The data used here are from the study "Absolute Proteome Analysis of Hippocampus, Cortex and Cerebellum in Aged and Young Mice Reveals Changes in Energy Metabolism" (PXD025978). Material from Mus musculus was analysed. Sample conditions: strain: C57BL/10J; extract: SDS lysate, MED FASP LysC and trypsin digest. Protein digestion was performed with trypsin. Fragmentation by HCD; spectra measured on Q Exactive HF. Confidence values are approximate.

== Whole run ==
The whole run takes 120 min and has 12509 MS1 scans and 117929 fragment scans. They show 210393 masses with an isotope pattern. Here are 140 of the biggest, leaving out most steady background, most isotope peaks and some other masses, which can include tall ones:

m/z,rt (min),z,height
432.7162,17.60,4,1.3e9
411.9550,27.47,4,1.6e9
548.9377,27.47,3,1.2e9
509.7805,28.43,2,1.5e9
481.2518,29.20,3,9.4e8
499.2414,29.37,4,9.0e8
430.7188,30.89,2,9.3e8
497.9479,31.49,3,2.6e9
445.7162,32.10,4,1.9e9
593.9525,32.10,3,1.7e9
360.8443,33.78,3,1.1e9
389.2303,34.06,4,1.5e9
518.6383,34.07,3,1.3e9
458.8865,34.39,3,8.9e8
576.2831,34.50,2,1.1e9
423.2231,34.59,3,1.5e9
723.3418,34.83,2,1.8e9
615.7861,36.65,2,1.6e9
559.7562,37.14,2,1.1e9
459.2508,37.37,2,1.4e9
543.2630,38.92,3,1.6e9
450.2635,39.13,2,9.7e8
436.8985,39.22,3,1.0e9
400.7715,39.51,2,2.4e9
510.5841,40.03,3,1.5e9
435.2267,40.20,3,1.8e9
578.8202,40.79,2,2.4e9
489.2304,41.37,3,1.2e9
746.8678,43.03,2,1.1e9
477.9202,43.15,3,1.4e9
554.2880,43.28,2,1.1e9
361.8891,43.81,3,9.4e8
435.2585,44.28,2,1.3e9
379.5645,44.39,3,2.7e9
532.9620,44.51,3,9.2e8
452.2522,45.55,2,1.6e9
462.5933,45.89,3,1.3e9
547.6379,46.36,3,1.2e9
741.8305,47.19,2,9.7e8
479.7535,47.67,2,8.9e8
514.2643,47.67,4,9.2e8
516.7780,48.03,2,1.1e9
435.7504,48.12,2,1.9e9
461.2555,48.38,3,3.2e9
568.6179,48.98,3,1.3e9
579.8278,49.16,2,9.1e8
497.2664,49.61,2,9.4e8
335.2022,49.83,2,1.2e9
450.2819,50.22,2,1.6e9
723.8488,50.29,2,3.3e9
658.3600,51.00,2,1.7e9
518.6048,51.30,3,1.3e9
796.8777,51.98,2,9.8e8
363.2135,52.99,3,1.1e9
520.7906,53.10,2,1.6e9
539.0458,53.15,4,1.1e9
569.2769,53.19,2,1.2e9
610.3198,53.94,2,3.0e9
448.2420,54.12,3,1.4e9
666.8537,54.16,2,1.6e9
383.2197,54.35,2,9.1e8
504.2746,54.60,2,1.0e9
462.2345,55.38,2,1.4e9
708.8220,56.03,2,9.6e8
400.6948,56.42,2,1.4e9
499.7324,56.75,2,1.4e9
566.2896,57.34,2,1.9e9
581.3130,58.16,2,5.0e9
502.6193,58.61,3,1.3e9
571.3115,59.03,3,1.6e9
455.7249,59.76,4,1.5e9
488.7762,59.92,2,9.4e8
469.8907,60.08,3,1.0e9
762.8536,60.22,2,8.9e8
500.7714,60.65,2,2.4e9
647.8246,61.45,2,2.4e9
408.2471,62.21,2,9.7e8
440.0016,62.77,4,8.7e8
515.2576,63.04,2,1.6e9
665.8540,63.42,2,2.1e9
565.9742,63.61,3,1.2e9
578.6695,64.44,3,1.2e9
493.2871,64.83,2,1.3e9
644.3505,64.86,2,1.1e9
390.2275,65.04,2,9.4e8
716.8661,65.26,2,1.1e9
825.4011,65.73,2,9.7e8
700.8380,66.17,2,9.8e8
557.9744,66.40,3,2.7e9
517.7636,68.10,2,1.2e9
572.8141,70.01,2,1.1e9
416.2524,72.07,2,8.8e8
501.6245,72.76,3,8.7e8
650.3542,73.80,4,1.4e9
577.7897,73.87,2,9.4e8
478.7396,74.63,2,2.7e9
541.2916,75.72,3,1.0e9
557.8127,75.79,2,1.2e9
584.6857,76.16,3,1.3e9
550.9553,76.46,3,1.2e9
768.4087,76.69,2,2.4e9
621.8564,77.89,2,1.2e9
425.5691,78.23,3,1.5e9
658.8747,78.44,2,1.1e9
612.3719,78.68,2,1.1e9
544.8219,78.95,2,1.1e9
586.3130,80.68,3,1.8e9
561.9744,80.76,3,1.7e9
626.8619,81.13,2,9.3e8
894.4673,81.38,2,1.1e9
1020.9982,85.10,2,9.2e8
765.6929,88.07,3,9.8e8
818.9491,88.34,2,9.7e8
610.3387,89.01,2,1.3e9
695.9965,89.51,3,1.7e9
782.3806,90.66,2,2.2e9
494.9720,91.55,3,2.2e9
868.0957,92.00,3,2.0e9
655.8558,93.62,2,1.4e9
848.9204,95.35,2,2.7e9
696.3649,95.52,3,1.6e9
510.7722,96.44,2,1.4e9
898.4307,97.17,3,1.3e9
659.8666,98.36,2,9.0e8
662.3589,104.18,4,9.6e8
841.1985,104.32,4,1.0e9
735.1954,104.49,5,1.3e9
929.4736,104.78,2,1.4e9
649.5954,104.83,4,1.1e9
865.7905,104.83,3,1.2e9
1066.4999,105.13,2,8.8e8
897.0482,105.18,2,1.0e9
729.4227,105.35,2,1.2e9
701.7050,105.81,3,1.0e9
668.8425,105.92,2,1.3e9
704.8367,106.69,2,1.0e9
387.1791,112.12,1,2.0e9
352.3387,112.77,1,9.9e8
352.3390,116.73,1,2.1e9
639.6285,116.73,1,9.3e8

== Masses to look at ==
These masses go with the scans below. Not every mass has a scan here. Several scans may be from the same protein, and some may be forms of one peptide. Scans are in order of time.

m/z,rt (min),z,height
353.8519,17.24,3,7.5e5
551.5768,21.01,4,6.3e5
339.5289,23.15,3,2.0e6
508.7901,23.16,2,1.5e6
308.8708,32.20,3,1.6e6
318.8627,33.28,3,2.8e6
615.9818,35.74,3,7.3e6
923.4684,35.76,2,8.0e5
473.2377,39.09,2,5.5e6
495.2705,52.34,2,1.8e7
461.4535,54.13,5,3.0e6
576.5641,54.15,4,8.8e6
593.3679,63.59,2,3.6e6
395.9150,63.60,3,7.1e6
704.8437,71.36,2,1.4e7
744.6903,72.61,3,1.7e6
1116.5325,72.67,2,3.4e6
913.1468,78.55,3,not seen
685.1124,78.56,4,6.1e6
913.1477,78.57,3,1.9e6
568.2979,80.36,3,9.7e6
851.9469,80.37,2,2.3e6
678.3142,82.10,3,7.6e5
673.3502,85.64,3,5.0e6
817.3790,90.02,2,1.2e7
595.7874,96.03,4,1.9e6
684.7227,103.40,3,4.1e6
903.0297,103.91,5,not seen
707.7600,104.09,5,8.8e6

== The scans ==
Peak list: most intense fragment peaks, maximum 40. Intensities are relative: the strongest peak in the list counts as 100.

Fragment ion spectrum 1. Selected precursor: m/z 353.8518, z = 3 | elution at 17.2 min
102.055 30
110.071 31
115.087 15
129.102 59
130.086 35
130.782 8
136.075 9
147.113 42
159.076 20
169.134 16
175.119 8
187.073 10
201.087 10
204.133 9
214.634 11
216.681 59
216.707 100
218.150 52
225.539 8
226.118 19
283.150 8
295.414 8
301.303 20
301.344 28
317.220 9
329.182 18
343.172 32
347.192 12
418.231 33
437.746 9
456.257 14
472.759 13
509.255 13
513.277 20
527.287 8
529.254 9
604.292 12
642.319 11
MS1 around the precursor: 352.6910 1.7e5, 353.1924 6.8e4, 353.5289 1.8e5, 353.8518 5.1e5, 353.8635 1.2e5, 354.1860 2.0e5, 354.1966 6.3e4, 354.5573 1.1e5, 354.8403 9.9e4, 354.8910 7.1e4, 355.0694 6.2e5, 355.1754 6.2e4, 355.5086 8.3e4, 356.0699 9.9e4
Ions assigned: 102.055 is imm E; 129.102 is y1-H2O; 130.086 is y1-NH3; 147.113 is y1; 159.076 is a2; 187.073 is b2; 201.087 is EA internal; 218.150 is y2; 329.182 is y3-H2O; 343.172 is b3; 347.192 is y3; 418.231 is y4; 456.257 is b4; 472.759 is y9 2+; 513.277 is b5; 604.292 is y6; 642.319 is b6
Ranked matches: {"DARIGEAEAK": "very high"}
From: Flotillin-1 (Flot1, O08917)

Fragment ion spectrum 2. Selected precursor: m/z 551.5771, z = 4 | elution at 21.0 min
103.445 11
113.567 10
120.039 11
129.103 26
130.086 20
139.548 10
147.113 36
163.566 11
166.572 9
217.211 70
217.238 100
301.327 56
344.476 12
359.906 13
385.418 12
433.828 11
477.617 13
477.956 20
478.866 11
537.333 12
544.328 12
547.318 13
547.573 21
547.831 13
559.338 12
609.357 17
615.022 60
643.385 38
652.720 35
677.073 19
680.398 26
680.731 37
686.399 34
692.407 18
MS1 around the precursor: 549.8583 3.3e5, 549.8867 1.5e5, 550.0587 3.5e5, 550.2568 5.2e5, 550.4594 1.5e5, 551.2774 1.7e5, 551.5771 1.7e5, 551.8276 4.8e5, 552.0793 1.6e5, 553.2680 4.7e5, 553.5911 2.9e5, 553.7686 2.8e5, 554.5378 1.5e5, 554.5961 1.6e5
Ions assigned: none made
Ranked matches: no reliable match

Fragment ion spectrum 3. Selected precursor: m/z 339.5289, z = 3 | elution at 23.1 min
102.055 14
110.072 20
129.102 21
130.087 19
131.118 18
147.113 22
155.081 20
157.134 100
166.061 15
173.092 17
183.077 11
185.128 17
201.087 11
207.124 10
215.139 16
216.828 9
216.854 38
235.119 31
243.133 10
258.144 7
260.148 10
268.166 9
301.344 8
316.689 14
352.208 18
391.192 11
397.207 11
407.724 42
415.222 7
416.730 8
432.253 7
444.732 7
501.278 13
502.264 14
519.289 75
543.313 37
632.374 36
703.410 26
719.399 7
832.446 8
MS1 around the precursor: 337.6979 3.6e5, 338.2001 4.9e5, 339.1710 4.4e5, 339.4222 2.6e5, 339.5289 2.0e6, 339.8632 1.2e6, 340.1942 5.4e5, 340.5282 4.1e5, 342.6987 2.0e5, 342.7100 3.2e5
Ions assigned: 102.055 is imm E; 129.102 is y1-H2O; 130.087 is y1-NH3; 147.113 is y1; 157.134 is a2; 173.092 is EA-CO internal; 183.077 is EA-H2O internal; 185.128 is b2; 201.087 is EA internal; 215.139 is LE-CO internal; 243.133 is LE internal; 258.144 is y2-H2O; 260.148 is y4 2+; 316.689 is y5 2+; 352.208 is y6 2+; 407.724 is y7-H2O 2+; 416.730 is y7 2+; 432.253 is y3; 501.278 is y4-H2O; 502.264 is y4-NH3; 519.289 is y4; 632.374 is y5; 703.410 is y6; 832.446 is y7
Ranked matches: {"ALEAISREK": "very high"}
From: Medium-chain acyl-CoA ligase ACSF2, mitochondrial (Acsf2, Q8VCW8)

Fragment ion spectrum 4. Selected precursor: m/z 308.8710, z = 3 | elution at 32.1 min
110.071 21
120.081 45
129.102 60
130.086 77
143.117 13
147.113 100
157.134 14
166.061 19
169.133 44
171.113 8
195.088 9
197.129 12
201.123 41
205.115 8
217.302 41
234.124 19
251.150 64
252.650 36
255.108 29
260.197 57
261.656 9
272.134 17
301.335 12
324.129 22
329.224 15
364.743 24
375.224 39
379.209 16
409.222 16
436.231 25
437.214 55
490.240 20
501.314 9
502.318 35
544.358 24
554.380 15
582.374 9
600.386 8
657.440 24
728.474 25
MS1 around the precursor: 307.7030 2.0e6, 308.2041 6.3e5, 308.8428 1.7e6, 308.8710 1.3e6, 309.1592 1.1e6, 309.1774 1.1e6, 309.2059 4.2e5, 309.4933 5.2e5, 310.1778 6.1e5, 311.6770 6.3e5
Ions assigned: 129.102 is y1-H2O; 130.086 is y1-NH3; 147.113 is y1; 169.133 is a2; 197.129 is b2; 260.197 is y2; 329.224 is y6 2+; 364.743 is y7 2+; 544.358 is y5; 657.440 is y6; 728.474 is y7
Ranked matches: {"PVALARGIK": "very high"}
From: Lipoamide acyltransferase component of branched-chain alpha-keto acid dehydrogenase complex, mitochondrial (Dbt, P53395)

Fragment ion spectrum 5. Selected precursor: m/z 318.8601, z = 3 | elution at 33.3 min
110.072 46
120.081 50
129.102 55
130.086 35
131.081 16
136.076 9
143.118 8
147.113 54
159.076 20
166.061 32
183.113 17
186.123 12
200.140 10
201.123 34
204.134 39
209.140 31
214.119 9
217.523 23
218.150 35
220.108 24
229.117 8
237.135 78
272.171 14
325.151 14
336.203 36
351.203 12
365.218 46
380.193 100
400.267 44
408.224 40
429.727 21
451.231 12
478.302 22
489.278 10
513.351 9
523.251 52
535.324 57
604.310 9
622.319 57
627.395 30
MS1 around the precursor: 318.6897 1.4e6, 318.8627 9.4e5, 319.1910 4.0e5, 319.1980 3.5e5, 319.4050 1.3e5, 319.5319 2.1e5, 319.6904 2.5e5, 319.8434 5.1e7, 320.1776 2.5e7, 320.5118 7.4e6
Ions assigned: 129.102 is y1-H2O; 130.086 is y1-NH3; 147.113 is y1; 201.123 is a2; 229.117 is b2; 400.267 is y3; 513.351 is y4; 627.395 is y5
Ranked matches: {"VEVNIPRK": "moderate"}
From: Protein pelota homolog (Pelo, Q80X73), if the peptide is right

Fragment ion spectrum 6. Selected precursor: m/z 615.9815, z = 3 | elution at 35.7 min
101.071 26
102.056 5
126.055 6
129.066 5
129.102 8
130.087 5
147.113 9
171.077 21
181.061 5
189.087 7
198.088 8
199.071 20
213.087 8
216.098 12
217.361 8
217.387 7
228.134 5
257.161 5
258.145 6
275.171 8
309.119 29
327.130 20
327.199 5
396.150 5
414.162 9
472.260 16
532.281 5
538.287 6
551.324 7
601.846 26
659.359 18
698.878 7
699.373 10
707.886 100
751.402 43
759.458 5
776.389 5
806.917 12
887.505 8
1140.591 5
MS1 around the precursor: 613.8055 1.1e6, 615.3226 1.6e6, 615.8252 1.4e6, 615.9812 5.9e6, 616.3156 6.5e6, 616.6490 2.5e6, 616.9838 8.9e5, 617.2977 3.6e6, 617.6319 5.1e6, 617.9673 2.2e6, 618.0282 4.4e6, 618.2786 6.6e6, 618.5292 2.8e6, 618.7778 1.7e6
Ions assigned: 101.071 is imm Q; 102.056 is a1; 129.102 is y1-H2O; 130.087 is y1-NH3; 147.113 is y1; 189.087 is a2; 198.088 is SQ-H2O internal; 199.071 is b2-H2O; 213.087 is PD internal; 216.098 is SQ internal; 228.134 is VQ internal; 257.161 is y2-H2O; 258.145 is y2-NH3; 275.171 is y2; 327.130 is b3-H2O; 414.162 is b4-H2O; 551.324 is y9 2+; 601.846 is y10 2+; 659.359 is y11 2+; 698.878 is y12-H2O 2+; 699.373 is y12-NH3 2+; 707.886 is y12 2+; 751.402 is y13 2+; 806.917 is y14-NH3 2+; 887.505 is y7
Ranked matches: {"ESQSPDTTIQRTVQQK": "very high"}
From: Transportin-1 (Tnpo1, Q8BFY9)

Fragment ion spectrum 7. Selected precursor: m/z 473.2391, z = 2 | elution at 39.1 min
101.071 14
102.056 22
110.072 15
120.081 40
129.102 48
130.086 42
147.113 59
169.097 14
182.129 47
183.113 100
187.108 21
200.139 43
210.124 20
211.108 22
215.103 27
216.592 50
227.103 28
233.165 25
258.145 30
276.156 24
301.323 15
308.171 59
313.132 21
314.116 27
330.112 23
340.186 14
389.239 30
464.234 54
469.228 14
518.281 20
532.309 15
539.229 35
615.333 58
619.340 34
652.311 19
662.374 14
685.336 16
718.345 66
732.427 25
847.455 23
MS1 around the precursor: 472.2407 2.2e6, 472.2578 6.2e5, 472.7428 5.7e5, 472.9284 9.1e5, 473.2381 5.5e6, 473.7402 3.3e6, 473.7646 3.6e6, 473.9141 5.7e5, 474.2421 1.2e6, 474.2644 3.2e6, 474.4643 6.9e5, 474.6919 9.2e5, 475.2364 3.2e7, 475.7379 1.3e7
Ions assigned: 101.071 is a1; 102.056 is imm E; 129.102 is y1-H2O; 130.086 is y1-NH3; 147.113 is y1; 200.139 is a2; 210.124 is b2-H2O; 211.108 is b2-NH3; 227.103 is PE internal; 258.145 is y2-H2O; 276.156 is y2; 308.171 is y5 2+; 313.132 is b3-H2O; 314.116 is b3-NH3; 330.112 is CPE internal; 340.186 is PEL internal; 389.239 is y3; 464.234 is prec-H2O 2+; 469.228 is PELE internal; 518.281 is y4; 539.229 is b5-H2O; 615.333 is y5; 652.311 is b6-H2O; 718.345 is y6
Ranked matches: {"QVCPELEK": "very high"}
From: Medium-chain acyl-CoA ligase ACSF2, mitochondrial (Acsf2, Q8VCW8)
Likely co-fragmented peptide: VDLSTANVK, 2+, precursor 473.76. Ions: 215.103 is b2; 532.309 is y5; 619.340 is y6; 732.427 is y7; 847.455 is y8

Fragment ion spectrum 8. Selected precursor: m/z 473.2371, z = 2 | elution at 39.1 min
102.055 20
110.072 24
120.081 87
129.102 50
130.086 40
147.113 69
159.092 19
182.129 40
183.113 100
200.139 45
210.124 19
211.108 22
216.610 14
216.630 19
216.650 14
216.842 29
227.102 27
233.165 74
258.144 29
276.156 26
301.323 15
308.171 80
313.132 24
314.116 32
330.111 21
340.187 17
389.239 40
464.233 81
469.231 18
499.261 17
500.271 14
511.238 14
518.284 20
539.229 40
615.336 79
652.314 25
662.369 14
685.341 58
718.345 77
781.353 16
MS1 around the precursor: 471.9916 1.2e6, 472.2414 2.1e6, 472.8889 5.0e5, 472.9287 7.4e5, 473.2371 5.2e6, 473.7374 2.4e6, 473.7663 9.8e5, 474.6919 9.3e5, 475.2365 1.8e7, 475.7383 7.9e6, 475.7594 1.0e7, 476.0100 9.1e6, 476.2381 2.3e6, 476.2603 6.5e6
Same precursor as scan 7 and at about the same time. Recurring here: scan 7's y1, y2, y3, y4, y5, y5 2+ and y6.
Ions assigned: 102.055 is imm E; 129.102 is y1-H2O; 130.086 is y1-NH3; 147.113 is y1; 200.139 is a2; 210.124 is b2-H2O; 211.108 is b2-NH3; 227.102 is PE internal; 258.144 is y2-H2O; 276.156 is y2; 308.171 is y5 2+; 313.132 is b3-H2O; 314.116 is b3-NH3; 330.111 is CPE internal; 340.187 is PEL internal; 389.239 is y3; 464.233 is prec-H2O 2+; 469.231 is PELE internal; 500.271 is y4-H2O; 518.284 is y4; 539.229 is b5-H2O; 615.336 is y5; 652.314 is b6-H2O; 718.345 is y6; 781.353 is b7-H2O
Ranked matches: {"QVCPELEK": "very high"}
From: Medium-chain acyl-CoA ligase ACSF2, mitochondrial (Acsf2, Q8VCW8)

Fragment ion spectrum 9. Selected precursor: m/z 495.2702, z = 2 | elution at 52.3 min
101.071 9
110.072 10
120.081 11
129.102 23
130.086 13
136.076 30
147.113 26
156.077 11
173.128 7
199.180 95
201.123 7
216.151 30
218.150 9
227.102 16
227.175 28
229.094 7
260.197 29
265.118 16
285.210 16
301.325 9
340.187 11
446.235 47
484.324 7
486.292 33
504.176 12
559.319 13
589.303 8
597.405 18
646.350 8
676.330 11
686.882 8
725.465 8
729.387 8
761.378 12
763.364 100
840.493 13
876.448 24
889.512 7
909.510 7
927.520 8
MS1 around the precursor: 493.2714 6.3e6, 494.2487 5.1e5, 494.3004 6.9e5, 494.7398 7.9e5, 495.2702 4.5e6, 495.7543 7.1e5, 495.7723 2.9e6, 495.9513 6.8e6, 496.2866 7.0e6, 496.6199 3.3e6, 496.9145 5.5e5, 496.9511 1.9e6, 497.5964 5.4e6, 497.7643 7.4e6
Ions assigned: 129.102 is y1-H2O; 130.086 is y1-NH3; 147.113 is y1; 173.128 is LS-CO internal; 199.180 is a2; 201.123 is LS internal; 227.102 is PE internal; 227.175 is b2; 260.197 is y2; 340.187 is PEI internal; 486.292 is y4; 589.303 is y5; 676.330 is y6; 763.364 is y7; 876.448 is y8
Ranked matches: {"ILSSCPEIK": "very high"}
From: Pyridoxal phosphate homeostasis protein (Plpbp, Q9Z2Y8)
Likely co-fragmented peptide: LTRLLQDSLGGNAK, 3+, precursor 495.95. Ions: 218.150 is y2; 446.235 is y5; 484.324 is b4; 559.319 is y6; 597.405 is b5; 646.350 is y7; 725.465 is b6; 761.378 is y8; 840.493 is b7; 927.520 is b8

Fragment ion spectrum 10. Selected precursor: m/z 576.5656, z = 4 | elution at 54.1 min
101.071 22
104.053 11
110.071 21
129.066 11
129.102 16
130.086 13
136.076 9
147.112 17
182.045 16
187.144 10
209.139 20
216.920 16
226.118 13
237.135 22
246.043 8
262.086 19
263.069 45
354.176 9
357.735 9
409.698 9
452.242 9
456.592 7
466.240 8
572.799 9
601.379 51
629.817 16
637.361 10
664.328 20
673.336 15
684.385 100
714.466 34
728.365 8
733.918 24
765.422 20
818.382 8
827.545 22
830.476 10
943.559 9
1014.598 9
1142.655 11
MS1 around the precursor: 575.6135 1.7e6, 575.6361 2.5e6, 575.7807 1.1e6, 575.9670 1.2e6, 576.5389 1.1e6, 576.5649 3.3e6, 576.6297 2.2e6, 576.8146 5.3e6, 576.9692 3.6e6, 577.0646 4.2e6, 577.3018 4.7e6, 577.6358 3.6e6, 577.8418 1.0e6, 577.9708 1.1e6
Ions assigned: 101.071 is a2; 104.053 is imm M; 110.071 is imm H; 129.066 is b2; 129.102 is y1-H2O; 130.086 is y1-NH3; 147.112 is y1; 357.735 is y6 2+; 409.698 is b8 2+; 466.240 is b9 2+; 572.799 is b11 2+; 601.379 is y5; 629.817 is b12 2+; 637.361 is y11 2+; 664.328 is b13-H2O 2+; 673.336 is b13 2+; 714.466 is y6; 818.382 is b8; 827.545 is y7
Ranked matches: {"GATLSHHNIVNNSMLIGQRLK": "very high"}
From: Medium-chain acyl-CoA ligase ACSF2, mitochondrial (Acsf2, Q8VCW8)

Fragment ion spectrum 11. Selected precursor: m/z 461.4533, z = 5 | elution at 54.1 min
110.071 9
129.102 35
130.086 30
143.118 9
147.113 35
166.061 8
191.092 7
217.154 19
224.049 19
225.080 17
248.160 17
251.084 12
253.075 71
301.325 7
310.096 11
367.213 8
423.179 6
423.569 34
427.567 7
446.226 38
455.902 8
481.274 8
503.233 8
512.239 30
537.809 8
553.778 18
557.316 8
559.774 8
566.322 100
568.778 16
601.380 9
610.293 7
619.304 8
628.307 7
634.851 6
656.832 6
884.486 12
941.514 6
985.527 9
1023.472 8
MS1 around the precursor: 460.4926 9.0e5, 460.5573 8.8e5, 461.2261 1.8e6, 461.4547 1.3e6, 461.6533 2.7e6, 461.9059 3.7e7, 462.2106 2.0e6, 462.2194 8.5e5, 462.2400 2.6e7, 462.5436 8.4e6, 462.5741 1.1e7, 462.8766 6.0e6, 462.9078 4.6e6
Ions assigned: 110.071 is imm H; 129.102 is y1-H2O; 130.086 is y1-NH3; 147.113 is y1; 601.380 is y5
Ranked matches: {"GATLSHHNIVNNSMLIGQRLK": "low"}
From: Medium-chain acyl-CoA ligase ACSF2, mitochondrial (Acsf2, Q8VCW8), if the peptide is right

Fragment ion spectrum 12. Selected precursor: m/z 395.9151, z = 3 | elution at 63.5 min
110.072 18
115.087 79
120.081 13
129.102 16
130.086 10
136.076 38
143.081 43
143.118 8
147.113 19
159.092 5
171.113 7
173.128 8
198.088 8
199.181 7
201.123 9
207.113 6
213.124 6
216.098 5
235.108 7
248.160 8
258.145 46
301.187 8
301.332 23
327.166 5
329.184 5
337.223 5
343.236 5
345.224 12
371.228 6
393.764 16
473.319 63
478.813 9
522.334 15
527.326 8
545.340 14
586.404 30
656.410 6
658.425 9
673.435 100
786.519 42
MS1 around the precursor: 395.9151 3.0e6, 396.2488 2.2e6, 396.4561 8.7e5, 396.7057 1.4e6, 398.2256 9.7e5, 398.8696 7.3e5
Ions assigned: 115.087 is a2; 129.102 is y1-H2O; 130.086 is y1-NH3; 143.081 is b2; 143.118 is GL-CO internal; 147.113 is y1; 171.113 is GL internal; 173.128 is LS-CO internal; 198.088 is ASG-H2O internal; 201.123 is LS internal; 216.098 is ASG internal; 258.145 is SGL internal; 329.184 is ASGL internal; 337.223 is y6 2+; 371.228 is SGLL internal; 393.764 is y7 2+; 473.319 is y4; 478.813 is y9 2+; 522.334 is y10 2+; 586.404 is y5; 656.410 is y6-NH3; 673.435 is y6; 786.519 is y7
Ranked matches: {"AASGLLSIGLRK": "very high"}
From: Medium-chain acyl-CoA ligase ACSF2, mitochondrial (Acsf2, Q8VCW8)

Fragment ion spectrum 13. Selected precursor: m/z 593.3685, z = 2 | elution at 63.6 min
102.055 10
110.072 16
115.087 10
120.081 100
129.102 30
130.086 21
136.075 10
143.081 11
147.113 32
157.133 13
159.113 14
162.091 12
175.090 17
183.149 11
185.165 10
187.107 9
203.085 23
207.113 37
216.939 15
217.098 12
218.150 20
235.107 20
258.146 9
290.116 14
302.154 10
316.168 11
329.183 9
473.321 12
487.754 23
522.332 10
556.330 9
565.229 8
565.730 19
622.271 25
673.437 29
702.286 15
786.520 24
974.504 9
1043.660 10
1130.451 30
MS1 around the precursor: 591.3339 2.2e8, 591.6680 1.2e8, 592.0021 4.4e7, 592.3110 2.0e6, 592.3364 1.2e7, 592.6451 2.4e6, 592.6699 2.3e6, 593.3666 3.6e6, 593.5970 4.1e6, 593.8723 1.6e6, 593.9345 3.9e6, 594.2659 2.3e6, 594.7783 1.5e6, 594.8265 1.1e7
Same neutral mass as scan 12, at another charge and at about the same time. Shared peaks include scan 12's b2, y1, y4, y6, y7 and y10 2+.
Ions assigned: 115.087 is a2; 129.102 is y1-H2O; 130.086 is y1-NH3; 143.081 is b2; 147.113 is y1; 258.146 is SGL internal; 329.183 is ASGL internal; 473.321 is y4; 522.332 is y10 2+; 673.437 is y6; 786.520 is y7; 1043.660 is y10
Ranked matches: {"AASGLLSIGLRK": "high"}
From: Medium-chain acyl-CoA ligase ACSF2, mitochondrial (Acsf2, Q8VCW8)

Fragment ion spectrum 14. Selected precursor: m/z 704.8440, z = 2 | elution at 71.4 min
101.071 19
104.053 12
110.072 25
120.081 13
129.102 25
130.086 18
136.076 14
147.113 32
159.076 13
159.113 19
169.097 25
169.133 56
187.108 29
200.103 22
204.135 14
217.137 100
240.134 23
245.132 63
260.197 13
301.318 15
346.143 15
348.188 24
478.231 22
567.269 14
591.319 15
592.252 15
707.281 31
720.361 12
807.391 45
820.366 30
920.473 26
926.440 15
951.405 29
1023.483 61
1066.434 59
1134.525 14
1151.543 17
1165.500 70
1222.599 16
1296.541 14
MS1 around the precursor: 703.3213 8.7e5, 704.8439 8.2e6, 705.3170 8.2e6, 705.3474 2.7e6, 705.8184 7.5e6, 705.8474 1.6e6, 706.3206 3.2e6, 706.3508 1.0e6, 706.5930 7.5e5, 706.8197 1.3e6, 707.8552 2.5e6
Ions assigned: 101.071 is imm Q; 104.053 is imm M; 129.102 is y1-H2O; 130.086 is y1-NH3; 147.113 is y1; 159.113 is a2; 169.097 is b2-H2O; 187.108 is b2; 240.134 is b3-H2O; 478.231 is y4; 567.269 is y10-H2O 2+; 591.319 is y5; 720.361 is y6; 807.391 is y7; 920.473 is y8; 1023.483 is y9; 1134.525 is y10-NH3; 1151.543 is y10
Ranked matches: {"VSAQCLSEIEMAK": "very high"}
From: Flotillin-1 (Flot1, O08917)
Likely co-fragmented peptide: IMVDMLDEDGSGK, 2+, precursor 705.32. Ions: 204.135 is y2; 245.132 is b2; 348.188 is y4; 592.252 is y6; 707.281 is y7; 820.366 is y8; 951.405 is y9; 1066.434 is y10; 1165.500 is y11; 1296.541 is y12

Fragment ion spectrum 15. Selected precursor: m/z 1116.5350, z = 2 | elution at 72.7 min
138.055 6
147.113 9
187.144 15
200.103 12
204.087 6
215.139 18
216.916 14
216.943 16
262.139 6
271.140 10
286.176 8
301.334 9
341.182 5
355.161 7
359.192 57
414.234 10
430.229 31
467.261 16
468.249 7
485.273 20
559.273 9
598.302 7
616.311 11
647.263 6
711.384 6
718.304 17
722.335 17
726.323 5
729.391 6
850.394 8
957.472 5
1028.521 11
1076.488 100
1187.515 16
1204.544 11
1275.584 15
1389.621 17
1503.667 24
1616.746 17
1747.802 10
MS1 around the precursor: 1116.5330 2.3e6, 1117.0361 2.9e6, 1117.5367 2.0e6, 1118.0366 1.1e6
Ions assigned: 147.113 is y1; 187.144 is a2; 200.103 is AQ internal; 215.139 is b2; 262.139 is y2; 271.140 is AQA internal; 286.176 is b3; 341.182 is y3-H2O; 355.161 is QPE internal; 359.192 is y3; 414.234 is b4; 430.229 is y4; 467.261 is b5-H2O; 468.249 is b5-NH3; 485.273 is b5; 559.273 is y5; 598.302 is b6-H2O; 616.311 is b6; 647.263 is PEQYE internal; 711.384 is b7-H2O; 718.304 is PEQYEA internal; 722.335 is y6; 729.391 is b7; 850.394 is y7; 957.472 is b9; 1028.521 is b10; 1076.488 is y9; 1187.515 is y10-NH3; 1204.544 is y10; 1275.584 is y11; 1389.621 is y12; 1503.667 is y13; 1616.746 is y14; 1747.802 is y15
Ranked matches: {"TLAQAMLNNAQPEQYEAPDK": "very high"}
From: Transportin-1 (Tnpo1, Q8BFY9)

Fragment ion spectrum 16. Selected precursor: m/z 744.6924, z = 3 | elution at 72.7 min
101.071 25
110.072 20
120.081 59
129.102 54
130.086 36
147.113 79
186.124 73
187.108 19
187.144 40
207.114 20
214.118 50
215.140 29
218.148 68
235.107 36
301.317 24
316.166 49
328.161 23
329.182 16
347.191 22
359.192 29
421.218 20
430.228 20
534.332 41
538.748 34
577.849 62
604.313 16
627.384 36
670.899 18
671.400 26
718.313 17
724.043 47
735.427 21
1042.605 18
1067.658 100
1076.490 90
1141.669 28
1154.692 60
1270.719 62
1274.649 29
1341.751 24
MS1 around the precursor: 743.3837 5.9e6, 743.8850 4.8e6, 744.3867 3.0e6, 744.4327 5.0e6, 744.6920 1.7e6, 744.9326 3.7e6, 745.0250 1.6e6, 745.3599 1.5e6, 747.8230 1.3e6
Same neutral mass as scan 15, at another charge and at about the same time. The peaks in common include scan 15's b2, y1, y3, y4 and y9.
Ions assigned: 101.071 is imm Q; 129.102 is y1-H2O; 130.086 is y1-NH3; 147.113 is y1; 187.144 is a2; 215.140 is b2; 359.192 is y3; 430.228 is y4; 538.748 is y9 2+; 1076.490 is y9
Ranked matches: {"TLAQAMLNNAQPEQYEAPDK": "high"}
From: Transportin-1 (Tnpo1, Q8BFY9)
Likely co-fragmented peptide: FSVSPVVRVAVEAK, 2+, precursor 744.43. Ions: 218.148 is y2; 235.107 is b2; 347.191 is y3; 1042.605 is b10; 1067.658 is y10; 1141.669 is b11; 1154.692 is y11; 1270.719 is b12; 1341.751 is b13

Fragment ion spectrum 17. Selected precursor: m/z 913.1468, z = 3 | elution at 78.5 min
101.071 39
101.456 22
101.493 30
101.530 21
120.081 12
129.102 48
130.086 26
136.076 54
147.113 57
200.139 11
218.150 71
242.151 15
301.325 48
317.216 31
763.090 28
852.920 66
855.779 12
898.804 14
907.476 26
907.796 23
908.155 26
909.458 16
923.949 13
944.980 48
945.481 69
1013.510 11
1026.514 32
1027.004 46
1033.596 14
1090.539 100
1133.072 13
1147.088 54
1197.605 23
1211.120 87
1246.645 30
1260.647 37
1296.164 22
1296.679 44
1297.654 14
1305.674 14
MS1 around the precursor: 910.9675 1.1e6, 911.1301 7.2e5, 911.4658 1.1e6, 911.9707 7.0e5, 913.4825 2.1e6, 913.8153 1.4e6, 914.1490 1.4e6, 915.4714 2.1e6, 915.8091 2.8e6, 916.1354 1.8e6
Ions assigned: 101.071 is imm Q; 129.102 is y1-H2O; 130.086 is y1-NH3; 136.076 is imm Y; 147.113 is y1; 200.139 is y2-H2O; 218.150 is y2; 242.151 is QL internal; 317.216 is y3; 852.920 is b15 2+; 907.476 is prec-NH3 3+; 909.458 is b16 2+; 944.980 is b17 2+; 945.481 is b17 2+ M+1; 1026.514 is b18 2+; 1033.596 is y9; 1090.539 is b19 2+; 1147.088 is b20 2+; 1211.120 is b21 2+; 1260.647 is b22 2+; 1296.164 is b23 2+
Ranked matches: {"ATYDIEVNTRRAQADLAYQLQVAK": "high"}
From: Flotillin-1 (Flot1, O08917)

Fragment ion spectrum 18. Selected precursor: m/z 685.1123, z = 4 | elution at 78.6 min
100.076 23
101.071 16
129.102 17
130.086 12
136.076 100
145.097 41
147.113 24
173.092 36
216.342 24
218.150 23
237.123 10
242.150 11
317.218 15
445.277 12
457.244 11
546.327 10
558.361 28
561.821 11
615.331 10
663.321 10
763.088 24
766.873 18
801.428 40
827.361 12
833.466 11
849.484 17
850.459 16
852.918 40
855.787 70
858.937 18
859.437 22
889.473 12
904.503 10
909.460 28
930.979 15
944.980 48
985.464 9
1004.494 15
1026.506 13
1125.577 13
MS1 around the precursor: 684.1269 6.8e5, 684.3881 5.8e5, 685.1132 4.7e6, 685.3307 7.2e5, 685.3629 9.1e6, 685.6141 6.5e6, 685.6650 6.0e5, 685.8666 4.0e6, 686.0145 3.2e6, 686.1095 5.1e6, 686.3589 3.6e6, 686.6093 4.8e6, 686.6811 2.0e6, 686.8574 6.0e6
The same neutral mass as scan 17, at another charge and at about the same time. Shared peaks include scan 17's b15 2+, b16 2+, b17 2+, b18 2+, y1, y2 and y3.
Ions assigned: 101.071 is imm Q; 129.102 is y1-H2O; 130.086 is y1-NH3; 136.076 is imm Y; 145.097 is a2; 147.113 is y1; 173.092 is b2; 218.150 is y2; 242.150 is QL internal; 317.218 is y3; 445.277 is y4; 558.361 is y5; 763.088 is y20 3+; 801.428 is y21 3+; 849.484 is y7; 852.918 is b15 2+; 855.787 is y22 3+; 889.473 is y23 3+; 909.460 is b16 2+; 944.980 is b17 2+; 1026.506 is b18 2+
Ranked matches: {"ATYDIEVNTRRAQADLAYQLQVAK": "very high"}
From: Flotillin-1 (Flot1, O08917)

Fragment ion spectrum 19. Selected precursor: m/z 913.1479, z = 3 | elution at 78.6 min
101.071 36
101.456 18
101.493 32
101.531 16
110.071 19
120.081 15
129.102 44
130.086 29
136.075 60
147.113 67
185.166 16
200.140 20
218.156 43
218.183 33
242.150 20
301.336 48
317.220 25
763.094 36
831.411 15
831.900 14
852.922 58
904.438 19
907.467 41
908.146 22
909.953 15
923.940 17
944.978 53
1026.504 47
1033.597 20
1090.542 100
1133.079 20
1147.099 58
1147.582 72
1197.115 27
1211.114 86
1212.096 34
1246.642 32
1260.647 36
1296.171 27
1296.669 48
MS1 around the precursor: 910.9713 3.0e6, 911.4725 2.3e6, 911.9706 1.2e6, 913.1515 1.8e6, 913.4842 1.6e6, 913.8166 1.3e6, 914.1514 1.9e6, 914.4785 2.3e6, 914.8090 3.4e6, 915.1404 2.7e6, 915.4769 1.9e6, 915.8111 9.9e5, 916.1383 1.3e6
The same neutral mass as scan 18, in a different charge state and at about the same time. The peaks in common include scan 18's b15 2+, b17 2+, b18 2+, y1 and y3.
Ions assigned: 101.071 is imm Q; 129.102 is y1-H2O; 130.086 is y1-NH3; 136.075 is imm Y; 147.113 is y1; 200.140 is y2-H2O; 242.150 is QL internal; 317.220 is y3; 852.922 is b15 2+; 907.467 is prec-NH3 3+; 944.978 is b17 2+; 1026.504 is b18 2+; 1033.597 is y9; 1090.542 is b19 2+; 1147.099 is b20 2+; 1211.114 is b21 2+; 1260.647 is b22 2+; 1296.171 is b23 2+; 1296.669 is b23 2+ M+1
Ranked matches: {"ATYDIEVNTRRAQADLAYQLQVAK": "high"}
From: Flotillin-1 (Flot1, O08917)

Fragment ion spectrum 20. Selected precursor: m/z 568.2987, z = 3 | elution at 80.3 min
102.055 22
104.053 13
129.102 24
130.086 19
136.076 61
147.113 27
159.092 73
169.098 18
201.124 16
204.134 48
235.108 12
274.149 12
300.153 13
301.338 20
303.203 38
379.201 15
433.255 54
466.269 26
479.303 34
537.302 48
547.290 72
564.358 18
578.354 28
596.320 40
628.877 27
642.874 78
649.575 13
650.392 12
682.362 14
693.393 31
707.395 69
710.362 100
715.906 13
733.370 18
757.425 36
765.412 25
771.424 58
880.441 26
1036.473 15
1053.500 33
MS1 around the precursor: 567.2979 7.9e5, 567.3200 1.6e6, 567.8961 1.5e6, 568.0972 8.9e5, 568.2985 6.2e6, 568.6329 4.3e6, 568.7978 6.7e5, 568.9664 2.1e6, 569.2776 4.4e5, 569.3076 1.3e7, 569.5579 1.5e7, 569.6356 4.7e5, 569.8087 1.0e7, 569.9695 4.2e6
Ions assigned: 129.102 is y1-H2O; 130.086 is y1-NH3; 136.076 is imm Y; 147.113 is y1; 204.134 is y2; 235.108 is AY internal; 300.153 is DIA internal; 303.203 is y3; 433.255 is b3; 466.269 is y4; 537.302 is y5; 596.320 is b4; 650.392 is y6; 682.362 is a5; 710.362 is b5; 765.412 is y7; 880.441 is y8; 1036.473 is b8-NH3; 1053.500 is b8
Ranked matches: {"RLYYNLDDIAYVGK": "very high"}
From: Lipoamide acyltransferase component of branched-chain alpha-keto acid dehydrogenase complex, mitochondrial (Dbt, P53395)

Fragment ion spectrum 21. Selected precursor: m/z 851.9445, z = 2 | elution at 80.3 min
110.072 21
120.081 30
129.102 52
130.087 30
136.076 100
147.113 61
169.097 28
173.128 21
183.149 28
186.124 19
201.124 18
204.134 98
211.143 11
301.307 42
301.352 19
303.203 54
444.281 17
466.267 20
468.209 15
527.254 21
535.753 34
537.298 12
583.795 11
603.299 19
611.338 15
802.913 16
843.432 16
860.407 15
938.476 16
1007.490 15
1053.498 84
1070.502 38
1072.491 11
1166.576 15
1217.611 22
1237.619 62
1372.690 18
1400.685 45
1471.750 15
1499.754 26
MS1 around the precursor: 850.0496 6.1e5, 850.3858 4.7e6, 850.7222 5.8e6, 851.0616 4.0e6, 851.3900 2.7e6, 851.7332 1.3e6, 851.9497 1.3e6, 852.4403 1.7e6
Same neutral mass as scan 20, in a different charge state and at about the same time. Recurring here: that scan's b8, y1, y2, y3, y4 and y5.
Ions assigned: 129.102 is y1-H2O; 130.087 is y1-NH3; 136.076 is imm Y; 147.113 is y1; 186.124 is y2-H2O; 204.134 is y2; 303.203 is y3; 466.267 is y4; 527.254 is b8 2+; 537.298 is y5; 583.795 is b9 2+; 843.432 is prec-NH3 2+; 938.476 is b7; 1053.498 is b8; 1166.576 is b9; 1237.619 is b10; 1372.690 is a11; 1400.685 is b11; 1471.750 is a12; 1499.754 is b12
Ranked matches: {"RLYYNLDDIAYVGK": "very high"}
From: Lipoamide acyltransferase component of branched-chain alpha-keto acid dehydrogenase complex, mitochondrial (Dbt, P53395)

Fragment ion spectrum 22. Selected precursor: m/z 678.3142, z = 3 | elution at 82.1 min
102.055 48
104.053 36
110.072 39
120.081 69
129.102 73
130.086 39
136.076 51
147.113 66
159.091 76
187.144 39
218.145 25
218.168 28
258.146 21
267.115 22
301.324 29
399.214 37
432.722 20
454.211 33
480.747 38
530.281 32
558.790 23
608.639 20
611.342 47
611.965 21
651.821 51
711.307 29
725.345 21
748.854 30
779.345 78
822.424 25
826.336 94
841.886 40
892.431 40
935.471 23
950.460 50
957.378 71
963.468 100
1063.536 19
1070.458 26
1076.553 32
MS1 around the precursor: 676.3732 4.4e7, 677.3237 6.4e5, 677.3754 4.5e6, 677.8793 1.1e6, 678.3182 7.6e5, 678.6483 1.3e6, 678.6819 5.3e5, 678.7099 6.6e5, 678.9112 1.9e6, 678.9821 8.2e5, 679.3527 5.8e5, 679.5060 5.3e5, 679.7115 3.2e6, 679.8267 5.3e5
Ions assigned: 102.055 is imm E; 104.053 is imm M; 120.081 is imm F; 129.102 is y1-H2O; 130.086 is y1-NH3; 136.076 is imm Y; 147.113 is y1; 159.091 is imm W; 454.211 is y4; 711.307 is y6; 779.345 is b6; 826.336 is y7; 892.431 is b7; 935.471 is a8; 957.378 is y8; 963.468 is b8; 1070.458 is y9; 1076.553 is b9
Ranked matches: {"WYRTGDIALMDEQGFCK": "very high"}
From: Medium-chain acyl-CoA ligase ACSF2, mitochondrial (Acsf2, Q8VCW8)

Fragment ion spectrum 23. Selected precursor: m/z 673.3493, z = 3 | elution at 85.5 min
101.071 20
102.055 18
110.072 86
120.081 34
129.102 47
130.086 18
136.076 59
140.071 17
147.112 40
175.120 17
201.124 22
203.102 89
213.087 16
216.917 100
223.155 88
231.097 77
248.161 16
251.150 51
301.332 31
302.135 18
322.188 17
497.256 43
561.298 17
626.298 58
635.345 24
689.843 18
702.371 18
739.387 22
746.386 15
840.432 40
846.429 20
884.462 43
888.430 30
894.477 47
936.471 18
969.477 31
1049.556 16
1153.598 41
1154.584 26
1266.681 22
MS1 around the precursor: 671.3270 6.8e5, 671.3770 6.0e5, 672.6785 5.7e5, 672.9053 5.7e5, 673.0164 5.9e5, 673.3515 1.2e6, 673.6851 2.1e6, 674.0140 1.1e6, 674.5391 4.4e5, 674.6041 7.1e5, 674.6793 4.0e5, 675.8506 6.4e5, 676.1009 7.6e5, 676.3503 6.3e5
Ions assigned: 101.071 is imm Q; 102.055 is imm E; 110.072 is imm H; 175.120 is y1; 203.102 is a2; 213.087 is b2-H2O; 223.155 is HI-CO internal; 231.097 is b2; 251.150 is HI internal; 302.135 is b3; 322.188 is IAH internal; 497.256 is y4; 626.298 is y5; 702.371 is y12 2+; 739.387 is y6; 840.432 is y7; 894.477 is y16 2+; 936.471 is b9; 969.477 is y8; 1049.556 is b10; 1153.598 is y10; 1266.681 is y11
Ranked matches: {"TEAEIAHIALETLEGHQR": "very high"}
From: Flotillin-1 (Flot1, O08917)

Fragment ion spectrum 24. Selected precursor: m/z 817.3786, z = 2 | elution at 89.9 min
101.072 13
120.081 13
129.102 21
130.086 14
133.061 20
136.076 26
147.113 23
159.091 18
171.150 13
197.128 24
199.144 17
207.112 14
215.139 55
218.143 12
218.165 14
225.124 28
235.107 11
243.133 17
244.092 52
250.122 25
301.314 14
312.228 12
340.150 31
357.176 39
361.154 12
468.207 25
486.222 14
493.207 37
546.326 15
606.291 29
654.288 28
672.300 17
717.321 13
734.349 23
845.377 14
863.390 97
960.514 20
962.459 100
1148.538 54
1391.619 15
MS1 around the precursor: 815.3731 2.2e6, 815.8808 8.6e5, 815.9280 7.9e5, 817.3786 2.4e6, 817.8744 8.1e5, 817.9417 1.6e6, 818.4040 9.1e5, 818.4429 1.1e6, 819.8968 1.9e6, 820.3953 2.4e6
Ions assigned: 101.072 is imm Q; 129.102 is y1-H2O; 130.086 is y1-NH3; 147.113 is y1; 159.091 is imm W; 215.139 is a2; 225.124 is b2-H2O; 243.133 is b2; 244.092 is DQ internal; 250.122 is y2; 340.150 is b3-H2O; 357.176 is LDQ internal; 361.154 is y3-H2O; 468.207 is b4-H2O; 486.222 is b4; 493.207 is y4; 606.291 is y5; 654.288 is b5-H2O; 672.300 is b5; 717.321 is y6-NH3; 734.349 is y6; 845.377 is y7-H2O; 863.390 is y7; 962.459 is y8; 1148.538 is y9; 1391.619 is y11
Ranked matches: {"ELDQWVEQLNECK": "very high"}
From: Serine/threonine-protein phosphatase 2A catalytic subunit beta isoform (Ppp2cb, P62715)

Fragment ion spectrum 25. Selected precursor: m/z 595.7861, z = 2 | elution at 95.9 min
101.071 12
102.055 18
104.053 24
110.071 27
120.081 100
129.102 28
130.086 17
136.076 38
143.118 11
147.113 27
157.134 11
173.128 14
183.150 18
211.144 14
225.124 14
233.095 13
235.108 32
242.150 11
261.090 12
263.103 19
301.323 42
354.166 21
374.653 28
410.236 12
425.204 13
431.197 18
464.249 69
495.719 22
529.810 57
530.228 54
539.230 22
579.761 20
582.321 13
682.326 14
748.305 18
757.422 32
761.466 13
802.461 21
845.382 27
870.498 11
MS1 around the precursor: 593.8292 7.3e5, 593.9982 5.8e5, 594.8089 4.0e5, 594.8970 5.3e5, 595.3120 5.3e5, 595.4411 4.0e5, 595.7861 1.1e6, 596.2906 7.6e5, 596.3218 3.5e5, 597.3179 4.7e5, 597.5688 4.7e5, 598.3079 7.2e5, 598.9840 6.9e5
Ions assigned: none made
Ranked matches: unidentified

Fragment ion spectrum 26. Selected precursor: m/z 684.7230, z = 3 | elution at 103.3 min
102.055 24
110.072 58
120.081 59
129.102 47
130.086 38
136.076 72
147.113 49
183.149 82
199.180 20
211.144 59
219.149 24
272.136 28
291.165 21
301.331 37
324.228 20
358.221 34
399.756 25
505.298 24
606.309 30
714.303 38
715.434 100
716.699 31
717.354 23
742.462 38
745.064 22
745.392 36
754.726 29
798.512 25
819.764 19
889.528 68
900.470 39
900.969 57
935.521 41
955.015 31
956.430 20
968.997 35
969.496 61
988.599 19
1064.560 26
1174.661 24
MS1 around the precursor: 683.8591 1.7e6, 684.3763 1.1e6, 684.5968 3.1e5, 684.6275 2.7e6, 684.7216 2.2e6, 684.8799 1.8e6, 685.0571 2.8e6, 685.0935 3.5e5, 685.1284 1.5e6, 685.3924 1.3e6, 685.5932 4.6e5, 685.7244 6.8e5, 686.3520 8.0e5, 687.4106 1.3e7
Ions assigned: 102.055 is imm E; 120.081 is imm F; 129.102 is y1-H2O; 130.086 is y1-NH3; 136.076 is imm Y; 147.113 is y1; 183.149 is a2; 211.144 is b2; 291.165 is y3; 358.221 is y7 2+; 505.298 is y5; 715.434 is y7; 742.462 is b6; 889.528 is b7; 935.521 is y9; 988.599 is b8; 1064.560 is y10; 1174.661 is b10
Ranked matches: {"IPRYIVFVEGYPLTISGK": "very high"}
From: Medium-chain acyl-CoA ligase ACSF2, mitochondrial (Acsf2, Q8VCW8)

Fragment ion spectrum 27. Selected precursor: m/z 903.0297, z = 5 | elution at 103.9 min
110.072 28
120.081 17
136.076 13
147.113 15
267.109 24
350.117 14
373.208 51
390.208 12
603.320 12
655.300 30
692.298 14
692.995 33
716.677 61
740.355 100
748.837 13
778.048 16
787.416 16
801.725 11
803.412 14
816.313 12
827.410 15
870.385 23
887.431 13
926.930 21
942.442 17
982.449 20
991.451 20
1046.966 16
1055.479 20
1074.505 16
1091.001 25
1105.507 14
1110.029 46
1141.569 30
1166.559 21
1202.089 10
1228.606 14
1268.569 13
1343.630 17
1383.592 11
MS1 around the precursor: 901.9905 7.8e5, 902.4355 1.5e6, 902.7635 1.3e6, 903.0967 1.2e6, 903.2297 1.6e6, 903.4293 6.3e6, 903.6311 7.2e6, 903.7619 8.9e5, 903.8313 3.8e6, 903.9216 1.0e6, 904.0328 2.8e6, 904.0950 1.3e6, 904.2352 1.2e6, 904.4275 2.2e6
Ions assigned: none made
Ranked matches: no confident match

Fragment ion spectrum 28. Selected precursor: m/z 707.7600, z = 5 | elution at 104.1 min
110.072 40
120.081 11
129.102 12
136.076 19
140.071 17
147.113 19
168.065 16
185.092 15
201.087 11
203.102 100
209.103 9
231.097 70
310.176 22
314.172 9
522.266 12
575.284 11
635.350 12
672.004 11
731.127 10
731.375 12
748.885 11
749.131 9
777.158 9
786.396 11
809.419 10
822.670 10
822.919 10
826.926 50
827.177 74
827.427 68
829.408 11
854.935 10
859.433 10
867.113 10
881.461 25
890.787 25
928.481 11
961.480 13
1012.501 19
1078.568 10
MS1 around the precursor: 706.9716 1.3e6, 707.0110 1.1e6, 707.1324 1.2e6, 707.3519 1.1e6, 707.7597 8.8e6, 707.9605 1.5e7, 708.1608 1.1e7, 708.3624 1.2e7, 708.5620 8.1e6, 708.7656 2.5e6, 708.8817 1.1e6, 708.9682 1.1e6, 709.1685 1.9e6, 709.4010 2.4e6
Ions assigned: 110.072 is imm H; 129.102 is y1-H2O; 136.076 is imm Y; 147.113 is y1; 201.087 is EA internal; 203.102 is a2; 209.103 is AH internal; 231.097 is b2; 310.176 is y2; 314.172 is AEI internal; 575.284 is y9 2+; 672.004 is y17 3+; 786.396 is y20 3+; 829.408 is y21 3+; 867.113 is y22 3+; 881.461 is y7; 890.787 is y23 3+; 928.481 is y24 3+; 1012.501 is y8
Ranked matches: {"TEAEIAHIALETLEGHQRAIMAHMTVEEIYK": "high"}
From: Flotillin-1 (Flot1, O08917)

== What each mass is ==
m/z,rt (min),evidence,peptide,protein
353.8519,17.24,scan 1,DARIGEAEAK,Flot1
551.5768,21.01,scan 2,no label,-
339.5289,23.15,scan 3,ALEAISREK,Acsf2
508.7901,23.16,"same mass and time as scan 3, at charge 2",ALEAISREK,Acsf2
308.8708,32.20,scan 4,PVALARGIK,Dbt
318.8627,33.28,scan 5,VEVNIPRK (uncertain),"Pelo, if the peptide is right"
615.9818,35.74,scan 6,ESQSPDTTIQRTVQQK,Tnpo1
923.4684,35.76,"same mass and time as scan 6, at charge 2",ESQSPDTTIQRTVQQK,Tnpo1
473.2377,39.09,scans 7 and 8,QVCPELEK,Acsf2
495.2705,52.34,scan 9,ILSSCPEIK,Plpbp
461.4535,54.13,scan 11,GATLSHHNIVNNSMLIGQRLK (uncertain),"Acsf2, if the peptide is right"
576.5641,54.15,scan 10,GATLSHHNIVNNSMLIGQRLK,Acsf2
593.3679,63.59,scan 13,AASGLLSIGLRK,Acsf2
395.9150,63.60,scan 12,AASGLLSIGLRK,Acsf2
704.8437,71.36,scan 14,VSAQCLSEIEMAK,Flot1
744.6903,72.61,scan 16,TLAQAMLNNAQPEQYEAPDK,Tnpo1
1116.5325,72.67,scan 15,TLAQAMLNNAQPEQYEAPDK,Tnpo1
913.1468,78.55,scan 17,ATYDIEVNTRRAQADLAYQLQVAK,Flot1
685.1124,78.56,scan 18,ATYDIEVNTRRAQADLAYQLQVAK,Flot1
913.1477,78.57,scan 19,ATYDIEVNTRRAQADLAYQLQVAK,Flot1
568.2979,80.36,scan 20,RLYYNLDDIAYVGK,Dbt
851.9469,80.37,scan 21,RLYYNLDDIAYVGK,Dbt
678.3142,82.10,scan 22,WYRTGDIALMDEQGFCK,Acsf2
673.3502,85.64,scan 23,TEAEIAHIALETLEGHQR,Flot1
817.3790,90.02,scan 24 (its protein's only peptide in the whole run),ELDQWVEQLNECK,Ppp2cb (rests on one peptide)
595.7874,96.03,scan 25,no label,-
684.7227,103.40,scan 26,IPRYIVFVEGYPLTISGK,Acsf2
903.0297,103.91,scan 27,no label,-
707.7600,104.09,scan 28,TEAEIAHIALETLEGHQRAIMAHMTVEEIYK,Flot1

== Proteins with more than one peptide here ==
- Scans 1, 14, 17, 18, 19, 23 and 28: 5 peptides of Flotillin-1 (Flot1, O08917). These scans cover residues 92-122, 175-184, 199-211 and 221-244 of its 428 residues.
- Scans 3, 7, 8, 10, 12, 13, 22 and 26: 6 peptides of Medium-chain acyl-CoA ligase ACSF2, mitochondrial (Acsf2, Q8VCW8). These scans cover residues 112-123, 192-199, 272-292, 341-349, 488-504 and 582-599 of its 615 residues. Scan 11 may belong here too.
- Scans 4, 20 and 21: 2 peptides of Lipoamide acyltransferase component of branched-chain alpha-keto acid dehydrogenase complex, mitochondrial (Dbt, P53395). These scans cover residues 120-133 and 296-304 of its 482 residues.
- Scans 6, 15 and 16: 2 peptides of Transportin-1 (Tnpo1, Q8BFY9). These scans cover residues 29-44 and 627-646 of its 898 residues.